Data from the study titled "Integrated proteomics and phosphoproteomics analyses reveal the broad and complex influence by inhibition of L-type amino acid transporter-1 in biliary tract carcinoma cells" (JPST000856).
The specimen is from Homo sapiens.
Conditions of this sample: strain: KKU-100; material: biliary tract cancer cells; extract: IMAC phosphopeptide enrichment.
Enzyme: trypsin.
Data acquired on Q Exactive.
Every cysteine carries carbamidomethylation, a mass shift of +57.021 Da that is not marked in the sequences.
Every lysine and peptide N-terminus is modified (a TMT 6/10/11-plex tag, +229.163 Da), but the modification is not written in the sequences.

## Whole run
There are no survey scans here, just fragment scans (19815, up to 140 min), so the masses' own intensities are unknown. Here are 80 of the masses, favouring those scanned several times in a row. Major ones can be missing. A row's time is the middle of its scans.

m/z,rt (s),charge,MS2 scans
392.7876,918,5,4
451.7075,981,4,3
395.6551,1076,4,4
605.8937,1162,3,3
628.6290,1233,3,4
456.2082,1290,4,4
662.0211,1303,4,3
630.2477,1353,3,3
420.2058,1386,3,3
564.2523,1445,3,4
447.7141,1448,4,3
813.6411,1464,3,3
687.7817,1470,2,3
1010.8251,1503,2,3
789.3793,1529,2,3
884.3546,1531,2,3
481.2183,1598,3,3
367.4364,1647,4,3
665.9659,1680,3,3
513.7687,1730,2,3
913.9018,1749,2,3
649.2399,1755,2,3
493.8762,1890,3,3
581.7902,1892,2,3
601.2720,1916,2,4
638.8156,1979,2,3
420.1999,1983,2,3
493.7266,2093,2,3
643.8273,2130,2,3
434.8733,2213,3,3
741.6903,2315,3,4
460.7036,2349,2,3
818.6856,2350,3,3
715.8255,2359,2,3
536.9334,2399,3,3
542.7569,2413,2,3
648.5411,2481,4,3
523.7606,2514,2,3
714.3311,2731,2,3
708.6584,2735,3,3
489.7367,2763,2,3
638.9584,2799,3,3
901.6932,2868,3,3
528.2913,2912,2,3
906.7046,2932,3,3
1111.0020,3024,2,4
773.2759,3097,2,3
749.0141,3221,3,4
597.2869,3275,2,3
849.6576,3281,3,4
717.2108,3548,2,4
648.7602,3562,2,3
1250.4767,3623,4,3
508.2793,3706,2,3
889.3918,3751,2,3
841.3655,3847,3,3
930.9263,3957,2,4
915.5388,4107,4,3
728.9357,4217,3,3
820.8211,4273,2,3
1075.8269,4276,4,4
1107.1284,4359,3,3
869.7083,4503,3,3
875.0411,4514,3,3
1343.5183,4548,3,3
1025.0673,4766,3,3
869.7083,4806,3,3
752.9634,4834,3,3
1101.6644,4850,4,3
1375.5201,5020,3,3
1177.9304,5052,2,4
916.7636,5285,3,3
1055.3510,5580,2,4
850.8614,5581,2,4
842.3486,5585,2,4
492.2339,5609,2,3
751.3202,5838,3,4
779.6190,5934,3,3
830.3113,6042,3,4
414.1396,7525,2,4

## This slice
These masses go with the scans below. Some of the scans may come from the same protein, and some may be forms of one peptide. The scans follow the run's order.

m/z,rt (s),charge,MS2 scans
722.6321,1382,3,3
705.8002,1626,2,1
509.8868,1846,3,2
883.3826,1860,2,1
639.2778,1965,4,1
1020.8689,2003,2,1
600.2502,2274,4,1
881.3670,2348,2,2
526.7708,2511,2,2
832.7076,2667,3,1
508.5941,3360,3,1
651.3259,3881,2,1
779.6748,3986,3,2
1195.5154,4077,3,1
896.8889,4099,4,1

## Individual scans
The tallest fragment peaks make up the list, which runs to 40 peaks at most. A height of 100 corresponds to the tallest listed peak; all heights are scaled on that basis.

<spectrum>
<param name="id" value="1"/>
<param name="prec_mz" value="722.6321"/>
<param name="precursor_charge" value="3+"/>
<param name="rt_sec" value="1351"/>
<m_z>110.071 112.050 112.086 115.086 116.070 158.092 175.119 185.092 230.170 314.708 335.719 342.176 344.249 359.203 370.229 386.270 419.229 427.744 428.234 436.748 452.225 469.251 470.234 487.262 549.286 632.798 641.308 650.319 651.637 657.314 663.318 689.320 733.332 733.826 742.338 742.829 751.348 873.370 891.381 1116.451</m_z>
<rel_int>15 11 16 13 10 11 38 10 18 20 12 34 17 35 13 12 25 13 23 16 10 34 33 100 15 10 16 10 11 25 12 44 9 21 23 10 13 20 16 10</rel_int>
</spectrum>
Matches:
#1 RQRS(ph)DQDS(ph)DSDQPSR (0.90)
#2 RQRS(ph)DQDSDS(ph)DQPSR (0.10)
Localization is not certain.
Protein: RNA polymerase-associated protein CTR9 homolog (CTR9, Q6PD62)
Marked peaks (first sequence): imm R-NH3 at 112.086, y(1)-NH3 at 158.092, y(1) at 175.119, internal-PS at 185.092, whole tag at 230.170, b(3)++ at 335.719, y(3)-NH3 at 342.176, y(3) at 359.203, b(4)-H3PO4++ at 370.229, b(1) at 386.270, b(5)-H3PO4++ at 427.744, y(4)-H2O at 469.251, y(4)-NH3 at 470.234, y(4) at 487.262, b(7)-H3PO4++ at 549.286, y(6) at 689.320, y(8)-H3PO4 at 873.370, y(10)-H3PO4 at 1116.451

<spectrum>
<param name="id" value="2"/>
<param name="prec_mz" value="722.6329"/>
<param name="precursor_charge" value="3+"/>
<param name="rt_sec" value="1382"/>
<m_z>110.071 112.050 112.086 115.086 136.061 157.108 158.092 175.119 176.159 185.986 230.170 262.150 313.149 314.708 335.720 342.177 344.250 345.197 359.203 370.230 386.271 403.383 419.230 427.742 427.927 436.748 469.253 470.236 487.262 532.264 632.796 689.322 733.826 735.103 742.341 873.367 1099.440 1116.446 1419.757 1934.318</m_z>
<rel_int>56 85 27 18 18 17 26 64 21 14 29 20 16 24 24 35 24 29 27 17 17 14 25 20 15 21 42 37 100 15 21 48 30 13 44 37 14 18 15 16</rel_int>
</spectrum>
The same precursor as scan 1. Recurring here: that scan's b(1), b(3)++, y(1), y(3), y(4) and y(6).
Matches:
#1 RQRS(ph)DQDS(ph)DSDQPSR (0.99)
Protein: RNA polymerase-associated protein CTR9 homolog (CTR9, Q6PD62)
Marked peaks: imm R-NH3 at 112.086, y(1)-H2O at 157.108, y(1)-NH3 at 158.092, y(1) at 175.119, whole tag at 230.170, y(2) at 262.150, internal-QPS at 313.149, b(3)++ at 335.720, y(3)-NH3 at 342.177, y(3) at 359.203, b(4)-H3PO4++ at 370.230, b(1) at 386.271, b(5)-H3PO4++ at 427.742, y(4)-H2O at 469.253, y(4)-NH3 at 470.236, y(4) at 487.262, y(6) at 689.322, y(8)-H3PO4 at 873.367, y(10)-H3PO4 at 1116.446

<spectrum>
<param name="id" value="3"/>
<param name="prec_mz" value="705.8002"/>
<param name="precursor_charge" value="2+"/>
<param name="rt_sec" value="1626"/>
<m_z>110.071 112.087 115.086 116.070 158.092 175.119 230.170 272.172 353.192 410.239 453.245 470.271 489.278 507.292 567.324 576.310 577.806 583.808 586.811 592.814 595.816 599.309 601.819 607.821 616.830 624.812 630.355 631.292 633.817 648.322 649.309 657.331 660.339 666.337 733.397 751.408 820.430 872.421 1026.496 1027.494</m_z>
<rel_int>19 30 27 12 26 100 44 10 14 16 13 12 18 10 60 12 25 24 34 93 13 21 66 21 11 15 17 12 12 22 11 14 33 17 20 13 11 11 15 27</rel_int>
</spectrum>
Matches:
#1 M(ox)GS(ph)SM(ox)SAATAR (0.55)
#2 M(ox)GSS(ph)M(ox)SAATAR (0.30)
Localization is not certain.
Protein: Serine/threonine-protein kinase 32C (STK32C, Q86UX6)
Marked peaks (first sequence): imm R-NH3 at 112.087, y(1)-NH3 at 158.092, y(1) at 175.119, whole tag at 230.170, y(5) at 489.278, y(6) at 576.310

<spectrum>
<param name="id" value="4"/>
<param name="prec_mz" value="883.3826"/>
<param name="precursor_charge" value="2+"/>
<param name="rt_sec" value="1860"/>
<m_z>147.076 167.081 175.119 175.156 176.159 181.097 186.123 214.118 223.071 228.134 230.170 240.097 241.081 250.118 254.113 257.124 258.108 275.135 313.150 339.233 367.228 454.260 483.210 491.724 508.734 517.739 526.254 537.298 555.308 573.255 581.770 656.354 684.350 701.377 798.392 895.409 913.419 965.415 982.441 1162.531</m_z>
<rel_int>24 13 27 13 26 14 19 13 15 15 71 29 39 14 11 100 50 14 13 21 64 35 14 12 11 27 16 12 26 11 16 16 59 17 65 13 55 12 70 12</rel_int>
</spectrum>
Matches:
#1 HSTENDS(ph)PTNVQQ (0.99)
Protein: Protein farnesyltransferase/geranylgeranyltransferase type-1 subunit alpha (FNTA, P49354)
Marked peaks: y(1) at 147.076, internal-NV-CO at 186.123, internal-NV at 214.118, internal-VQ at 228.134, whole tag at 230.170, y(2)-H2O at 257.124, y(2)-NH3 at 258.108, y(2) at 275.135, internal-PTN at 313.150, a(1) at 339.233, b(1) at 367.228, b(2) at 454.260, b(7)-H3PO4++ at 491.724, b(3)-H2O at 537.298, b(3) at 555.308, a(4) at 656.354, b(4) at 684.350, b(5) at 798.392, b(6)-H2O at 895.409, b(6) at 913.419, b(7)-H3PO4 at 982.441

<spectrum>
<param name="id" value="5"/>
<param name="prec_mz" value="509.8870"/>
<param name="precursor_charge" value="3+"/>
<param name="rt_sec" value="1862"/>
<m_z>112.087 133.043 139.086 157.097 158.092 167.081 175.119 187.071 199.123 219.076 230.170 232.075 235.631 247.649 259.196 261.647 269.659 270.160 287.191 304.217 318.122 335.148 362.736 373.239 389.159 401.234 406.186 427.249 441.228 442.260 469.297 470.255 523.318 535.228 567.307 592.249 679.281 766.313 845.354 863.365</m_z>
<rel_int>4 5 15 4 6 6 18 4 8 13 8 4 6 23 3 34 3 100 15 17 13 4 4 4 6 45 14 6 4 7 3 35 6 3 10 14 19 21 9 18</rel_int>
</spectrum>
Matches:
#1 GNS(ph)PPSSGEACR (0.99)
Protein: N-alpha-acetyltransferase 10 (NAA10, P41227)
Marked peaks: imm R-NH3 at 112.087, imm C(cam) at 133.043, y(1)-NH3 at 158.092, y(1) at 175.119, internal-GE at 187.071, whole tag at 230.170, internal-AC at 232.075, a(1) at 259.196, b(1) at 287.191, y(2)-NH3 at 318.122, y(2) at 335.148, a(2) at 373.239, y(3)-NH3 at 389.159, b(2) at 401.234, y(3) at 406.186, b(3)-H3PO4 at 470.255, y(4) at 535.228, b(4)-H3PO4 at 567.307, y(5) at 592.249, y(6) at 679.281, y(7) at 766.313, y(8)-H2O at 845.354, y(8) at 863.365

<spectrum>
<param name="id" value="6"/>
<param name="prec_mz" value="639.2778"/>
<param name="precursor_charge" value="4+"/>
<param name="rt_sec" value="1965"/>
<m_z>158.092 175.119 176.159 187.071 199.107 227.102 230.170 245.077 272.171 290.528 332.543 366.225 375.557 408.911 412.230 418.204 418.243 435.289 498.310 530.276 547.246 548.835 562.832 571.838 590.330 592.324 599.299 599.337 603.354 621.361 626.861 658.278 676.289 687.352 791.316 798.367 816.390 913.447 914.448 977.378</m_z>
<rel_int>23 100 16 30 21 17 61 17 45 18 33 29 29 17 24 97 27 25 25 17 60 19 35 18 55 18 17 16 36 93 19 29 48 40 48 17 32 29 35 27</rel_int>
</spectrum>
Matches:
#1 RKGS(ph)GS(ph)EQEGEDEEGGER (0.90)
Protein: RNA polymerase-associated protein CTR9 homolog (CTR9, Q6PD62)
Marked peaks: y(1)-NH3 at 158.092, y(1) at 175.119, whole tag at 230.170, y(4) at 418.204, b(4)-H3PO4++ at 435.289, y(5) at 547.246, y(6)-H2O at 658.278, y(6) at 676.289, y(7) at 791.316, y(9) at 977.378

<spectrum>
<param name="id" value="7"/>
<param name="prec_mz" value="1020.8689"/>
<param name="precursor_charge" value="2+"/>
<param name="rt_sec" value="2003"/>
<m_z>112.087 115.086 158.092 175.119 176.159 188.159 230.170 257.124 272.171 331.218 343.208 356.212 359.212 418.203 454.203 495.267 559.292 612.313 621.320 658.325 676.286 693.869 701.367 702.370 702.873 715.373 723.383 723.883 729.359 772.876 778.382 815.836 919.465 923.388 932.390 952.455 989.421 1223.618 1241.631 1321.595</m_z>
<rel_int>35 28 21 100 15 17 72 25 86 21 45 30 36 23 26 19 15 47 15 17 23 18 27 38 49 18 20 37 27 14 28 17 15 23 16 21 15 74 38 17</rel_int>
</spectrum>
Compared with scan 6, this peptide measures about 513.36 Da lighter. Recurring here: scan 6's y(1), y(4) and y(6).
Matches:
#1 GS(ph)GS(ph)EQEGEDEEGGER (0.90)
Protein: RNA polymerase-associated protein CTR9 homolog (CTR9, Q6PD62)
Marked peaks: imm R-NH3 at 112.087, y(1)-NH3 at 158.092, y(1) at 175.119, whole tag at 230.170, b(2)-H3PO4 at 356.212, y(4) at 418.203, y(6) at 676.286

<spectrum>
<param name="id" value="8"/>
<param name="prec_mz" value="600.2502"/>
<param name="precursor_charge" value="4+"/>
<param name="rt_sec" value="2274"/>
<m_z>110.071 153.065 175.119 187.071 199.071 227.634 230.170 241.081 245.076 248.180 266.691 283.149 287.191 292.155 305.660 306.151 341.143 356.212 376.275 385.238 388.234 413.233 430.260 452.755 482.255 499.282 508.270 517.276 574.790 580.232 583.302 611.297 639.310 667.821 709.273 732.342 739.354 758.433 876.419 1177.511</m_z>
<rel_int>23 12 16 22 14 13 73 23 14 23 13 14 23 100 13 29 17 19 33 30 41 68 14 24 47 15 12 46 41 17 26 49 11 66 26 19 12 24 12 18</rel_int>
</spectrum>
Matches:
#1 GS(ph)GS(ph)EQEGEDEEGGERK (0.99)
Protein: RNA polymerase-associated protein CTR9 homolog (CTR9, Q6PD62)
Marked peaks: internal-EG at 187.071, whole tag at 230.170, internal-ED at 245.076, y(2)++ at 266.691, b(1) at 287.191, b(2)-H3PO4 at 356.212, y(1) at 376.275, y(5)++ at 388.234, b(3)-H3PO4 at 413.233, y(6)++ at 452.755, y(7)-H2O++ at 508.270, y(7)++ at 517.276, y(8)++ at 574.790, b(4)-H3PO4 at 580.232, y(9)++ at 639.310, y(10)++ at 667.821, b(5)-H3PO4 at 709.273, y(11)++ at 732.342, y(5)-NH3 at 758.433

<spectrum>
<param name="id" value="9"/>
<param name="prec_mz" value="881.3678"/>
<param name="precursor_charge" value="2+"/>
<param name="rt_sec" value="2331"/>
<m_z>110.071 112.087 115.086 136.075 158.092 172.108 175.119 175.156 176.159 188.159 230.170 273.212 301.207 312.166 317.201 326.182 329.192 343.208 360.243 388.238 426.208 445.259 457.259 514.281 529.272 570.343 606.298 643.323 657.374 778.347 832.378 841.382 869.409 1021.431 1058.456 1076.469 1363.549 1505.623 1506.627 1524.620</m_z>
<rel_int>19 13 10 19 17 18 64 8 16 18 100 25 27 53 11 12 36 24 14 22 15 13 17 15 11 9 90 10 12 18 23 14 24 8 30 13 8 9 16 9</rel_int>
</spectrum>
Matches:
#1 ASGS(ph)ENEGDYNPGR (0.99)
Protein: DNA topoisomerase 2-beta (TOP2B, Q02880)
Marked peaks: imm R-NH3 at 112.087, imm Y at 136.075, y(1)-NH3 at 158.092, y(1) at 175.119, whole tag at 230.170, a(1) at 273.212, b(1) at 301.207, y(3)-NH3 at 312.166, y(3) at 329.192, a(2) at 360.243, b(2) at 388.238, y(4)-NH3 at 426.208, b(3) at 445.259, b(4)-H3PO4 at 514.281, y(5) at 606.298, b(5)-H3PO4 at 643.323, y(7) at 778.347, precursor-H3PO4++ at 832.378, y(9) at 1021.431, b(9)-H3PO4 at 1058.456, y(13)-H3PO4 at 1363.549

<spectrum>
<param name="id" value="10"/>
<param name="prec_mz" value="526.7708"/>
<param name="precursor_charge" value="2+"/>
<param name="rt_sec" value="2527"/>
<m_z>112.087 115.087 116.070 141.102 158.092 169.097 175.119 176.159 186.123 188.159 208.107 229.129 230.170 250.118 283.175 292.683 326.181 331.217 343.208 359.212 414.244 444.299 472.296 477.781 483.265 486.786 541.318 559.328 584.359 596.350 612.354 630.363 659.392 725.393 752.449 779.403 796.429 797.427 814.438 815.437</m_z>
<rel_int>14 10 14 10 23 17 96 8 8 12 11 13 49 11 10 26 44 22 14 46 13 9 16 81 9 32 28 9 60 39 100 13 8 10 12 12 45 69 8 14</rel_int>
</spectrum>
Matches:
#1 ELS(ph)APAR (0.99)
Protein: Iron-sulfur cluster assembly enzyme ISCU (ISCU, Q9H1K1)
Marked peaks: imm R-NH3 at 112.087, internal-AP-CO at 141.102, y(1)-NH3 at 158.092, internal-AP at 169.097, y(1) at 175.119, y(2)-NH3 at 229.129, whole tag at 230.170, y(3)-NH3 at 326.181, a(1) at 331.217, y(3) at 343.208, b(1) at 359.212, y(4) at 414.244, a(2) at 444.299, b(2) at 472.296, precursor-H3PO4++ at 477.781, y(5)-H3PO4 at 483.265, b(3)-H3PO4 at 541.318, y(6)-H3PO4 at 596.350, b(4)-H3PO4 at 612.354

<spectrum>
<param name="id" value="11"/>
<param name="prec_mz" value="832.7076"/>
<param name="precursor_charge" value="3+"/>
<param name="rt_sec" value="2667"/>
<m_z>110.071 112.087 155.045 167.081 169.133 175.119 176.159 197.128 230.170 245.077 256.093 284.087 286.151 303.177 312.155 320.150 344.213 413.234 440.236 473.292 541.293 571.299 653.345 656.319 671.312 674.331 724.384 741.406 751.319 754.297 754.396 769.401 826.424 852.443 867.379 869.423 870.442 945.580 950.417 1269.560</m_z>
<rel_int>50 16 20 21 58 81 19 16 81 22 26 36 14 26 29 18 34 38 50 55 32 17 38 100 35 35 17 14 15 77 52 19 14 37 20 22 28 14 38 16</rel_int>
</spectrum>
Matches:
#1 NS(ph)QDITPVDNSM(ox)DSNIHQR (0.99)
Protein: Neogenin (NEO1, Q92859)
Marked peaks: imm H at 110.071, imm R-NH3 at 112.087, internal-PV-CO at 169.133, y(1) at 175.119, internal-PV at 197.128, whole tag at 230.170, y(2)-NH3 at 286.151, y(2) at 303.177, internal-PVD at 312.155, b(1) at 344.213, b(2)-H3PO4 at 413.234, y(3) at 440.236, b(3)-H3PO4 at 541.293, b(4)-H3PO4 at 656.319, b(4) at 754.297, y(6) at 754.396, b(5)-H3PO4 at 769.401, b(5) at 867.379, y(7) at 869.423, b(6)-H2O at 950.417

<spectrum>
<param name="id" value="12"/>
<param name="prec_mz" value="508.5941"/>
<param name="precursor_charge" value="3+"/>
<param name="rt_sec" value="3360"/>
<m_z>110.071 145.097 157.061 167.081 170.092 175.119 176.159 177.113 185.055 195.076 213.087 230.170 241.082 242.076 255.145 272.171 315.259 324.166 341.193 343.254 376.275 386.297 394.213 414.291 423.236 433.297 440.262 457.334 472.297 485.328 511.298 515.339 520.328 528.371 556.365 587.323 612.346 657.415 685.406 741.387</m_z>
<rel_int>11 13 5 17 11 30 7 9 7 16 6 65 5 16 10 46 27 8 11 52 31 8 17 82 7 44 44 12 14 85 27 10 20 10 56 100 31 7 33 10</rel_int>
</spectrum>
Matches:
#1 LAAAEETAVS(ph)PR (0.99)
Protein: Protein PAXX (PAXX, Q9BUH6)
Marked peaks: y(1) at 175.119, whole tag at 230.170, y(2)-NH3 at 255.145, y(2) at 272.171, a(1) at 315.259, y(3)-H3PO4 at 341.193, b(1) at 343.254, a(2) at 386.297, b(2) at 414.291, y(4)-H3PO4 at 440.262, a(3) at 457.334, b(3) at 485.328, y(5)-H3PO4 at 511.298, a(4) at 528.371, b(4) at 556.365, y(6)-H3PO4 at 612.346, a(5) at 657.415, b(5) at 685.406, y(7)-H3PO4 at 741.387

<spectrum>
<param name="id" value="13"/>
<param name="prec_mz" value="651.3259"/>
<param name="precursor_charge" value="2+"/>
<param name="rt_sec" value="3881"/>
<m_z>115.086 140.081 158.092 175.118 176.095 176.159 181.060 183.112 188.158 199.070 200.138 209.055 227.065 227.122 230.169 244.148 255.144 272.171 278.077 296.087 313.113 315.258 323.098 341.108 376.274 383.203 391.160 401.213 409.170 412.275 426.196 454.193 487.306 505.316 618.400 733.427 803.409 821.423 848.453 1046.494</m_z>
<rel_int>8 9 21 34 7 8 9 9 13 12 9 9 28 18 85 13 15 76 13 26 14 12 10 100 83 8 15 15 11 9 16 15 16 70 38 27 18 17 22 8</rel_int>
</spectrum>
Matches:
#1 GS(ph)DLDEK (0.45)
Protein: Protein TOPAZ1 (TOPAZ1, Q8N9V7), if the peptide is right
Marked peaks: whole tag at 230.169, y(1) at 376.274, a(2) at 426.196, b(2) at 454.193, y(2)-H2O at 487.306, y(2) at 505.316, y(4) at 733.427, y(5) at 848.453

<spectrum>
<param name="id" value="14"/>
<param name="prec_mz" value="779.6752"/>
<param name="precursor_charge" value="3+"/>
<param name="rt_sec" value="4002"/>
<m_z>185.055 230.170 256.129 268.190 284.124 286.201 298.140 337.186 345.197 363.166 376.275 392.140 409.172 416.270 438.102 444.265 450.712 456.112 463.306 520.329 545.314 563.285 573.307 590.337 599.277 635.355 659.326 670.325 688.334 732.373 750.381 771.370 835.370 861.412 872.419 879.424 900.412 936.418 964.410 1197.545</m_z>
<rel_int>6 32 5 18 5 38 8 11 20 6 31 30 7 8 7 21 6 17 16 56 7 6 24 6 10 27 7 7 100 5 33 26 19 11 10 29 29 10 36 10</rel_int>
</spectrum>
Matches:
#1 DVEDM(ox)ELS(ph)DVEDDGSK (0.99)
Protein: Regulation of nuclear pre-mRNA domain-containing protein 2 (RPRD2, Q5VT52)
Marked peaks: whole tag at 230.170, b(1) at 345.197, y(1) at 376.275, a(2) at 416.270, b(2) at 444.265, y(2) at 463.306, y(3) at 520.329, a(3) at 545.314, b(3) at 573.307, y(4) at 635.355, b(4)-H2O at 670.325, b(4) at 688.334, y(5)-H2O at 732.373, y(5) at 750.381, b(5)-CH4SO at 771.370, b(5) at 835.370, y(6)-H2O at 861.412, y(6) at 879.424, b(6)-CH4SO at 900.412, a(6) at 936.418, b(6) at 964.410

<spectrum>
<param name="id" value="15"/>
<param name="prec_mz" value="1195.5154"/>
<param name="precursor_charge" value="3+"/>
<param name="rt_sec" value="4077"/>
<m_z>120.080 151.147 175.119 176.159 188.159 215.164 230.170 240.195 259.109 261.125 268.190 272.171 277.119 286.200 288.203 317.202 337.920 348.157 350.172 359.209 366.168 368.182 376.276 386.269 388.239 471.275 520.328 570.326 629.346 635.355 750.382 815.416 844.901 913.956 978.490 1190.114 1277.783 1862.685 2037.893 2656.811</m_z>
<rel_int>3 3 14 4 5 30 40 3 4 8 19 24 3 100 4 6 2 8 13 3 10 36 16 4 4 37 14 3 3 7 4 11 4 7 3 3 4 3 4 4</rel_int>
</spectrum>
Relative to scan 14, this peptide measures about 1247.52 Da heavier. Shared peaks include scan 14's y(1), y(3), y(4) and y(5).
Matches:
#1 SAT(ph)PEPVTDNRDVEDM(ox)ELS(ph)DVEDDGSK (0.70)
#2 SAT(ph)PEPVT(ph)DNRDVEDM(ox)ELSDVEDDGSK (0.15)
Localization is not certain.
Protein: Regulation of nuclear pre-mRNA domain-containing protein 2 (RPRD2, Q5VT52)
Marked peaks (first sequence): whole tag at 230.170, b(1) at 317.202, y(1) at 376.276, b(2) at 388.239, b(3)-H3PO4 at 471.275, y(3) at 520.328, y(4) at 635.355, y(5) at 750.382, y(7) at 978.490

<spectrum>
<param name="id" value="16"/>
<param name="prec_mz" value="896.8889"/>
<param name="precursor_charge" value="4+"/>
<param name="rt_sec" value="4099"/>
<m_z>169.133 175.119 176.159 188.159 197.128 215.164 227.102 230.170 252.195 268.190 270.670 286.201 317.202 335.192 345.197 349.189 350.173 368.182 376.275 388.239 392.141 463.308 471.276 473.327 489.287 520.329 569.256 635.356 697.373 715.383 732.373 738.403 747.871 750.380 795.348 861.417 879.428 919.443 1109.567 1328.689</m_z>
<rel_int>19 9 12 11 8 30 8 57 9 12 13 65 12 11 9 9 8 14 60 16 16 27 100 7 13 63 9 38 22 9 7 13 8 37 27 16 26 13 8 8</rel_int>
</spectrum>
Relative to scan 14, this peptide measures about 1247.52 Da heavier. Recurring here: that scan's y(1), y(2), y(3), y(4), y(5) and y(6).
Matches:
#1 SAT(ph)PEPVTDNRDVEDM(ox)ELS(ph)DVEDDGSK (0.98)
Protein: Regulation of nuclear pre-mRNA domain-containing protein 2 (RPRD2, Q5VT52)
Marked peaks: internal-PV-CO at 169.133, internal-PV at 197.128, internal-PE at 227.102, whole tag at 230.170, b(1) at 317.202, y(1) at 376.275, b(2) at 388.239, y(2) at 463.308, b(3)-H3PO4 at 471.276, y(3) at 520.329, b(3) at 569.256, y(4) at 635.356, b(5)-H3PO4 at 697.373, y(5)-H2O at 732.373, b(12)-H3PO4++ at 747.871, y(5) at 750.380, b(5) at 795.348, y(6)-H2O at 861.417, y(6) at 879.428, b(15)-H3PO4++ at 919.443, b(9)-H3PO4 at 1109.567

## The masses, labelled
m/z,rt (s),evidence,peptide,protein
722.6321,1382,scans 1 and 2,RQRS(ph)DQDS(ph)DSDQPSR,CTR9
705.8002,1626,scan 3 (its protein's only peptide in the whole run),M(ox)GS(ph)SM(ox)SAATAR (site uncertain),STK32C (rests on one peptide)
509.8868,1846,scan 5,GNS(ph)PPSSGEACR,NAA10
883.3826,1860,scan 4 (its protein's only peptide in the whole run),HSTENDS(ph)PTNVQQ,FNTA (rests on one peptide)
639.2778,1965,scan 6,RKGS(ph)GS(ph)EQEGEDEEGGER,CTR9
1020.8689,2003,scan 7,GS(ph)GS(ph)EQEGEDEEGGER,CTR9
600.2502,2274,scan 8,GS(ph)GS(ph)EQEGEDEEGGERK,CTR9
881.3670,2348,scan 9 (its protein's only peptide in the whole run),ASGS(ph)ENEGDYNPGR,TOP2B (rests on one peptide)
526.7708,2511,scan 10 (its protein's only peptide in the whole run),ELS(ph)APAR,ISCU (rests on one peptide)
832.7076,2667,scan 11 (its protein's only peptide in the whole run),NS(ph)QDITPVDNSM(ox)DSNIHQR,NEO1 (rests on one peptide)
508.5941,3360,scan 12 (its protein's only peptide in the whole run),LAAAEETAVS(ph)PR,PAXX (rests on one peptide)
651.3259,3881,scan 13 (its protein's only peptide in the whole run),GS(ph)DLDEK (only a guess),"TOPAZ1, if the peptide is right (rests on one peptide)"
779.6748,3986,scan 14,DVEDM(ox)ELS(ph)DVEDDGSK,RPRD2
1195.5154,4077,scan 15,SAT(ph)PEPVTDNRDVEDM(ox)ELS(ph)DVEDDGSK (site uncertain),RPRD2
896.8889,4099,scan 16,SAT(ph)PEPVTDNRDVEDM(ox)ELS(ph)DVEDDGSK,RPRD2

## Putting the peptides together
- Scans 1, 2, 6, 7 and 8: 4 peptides of RNA polymerase-associated protein CTR9 homolog (CTR9, Q6PD62). These scans cover residues 938-956 and 1078-1092 of its 1173 residues.
- Scans 14, 15 and 16: 2 peptides of Regulation of nuclear pre-mRNA domain-containing protein 2 (RPRD2, Q5VT52). These scans cover residues 356-382 of its 1461 residues.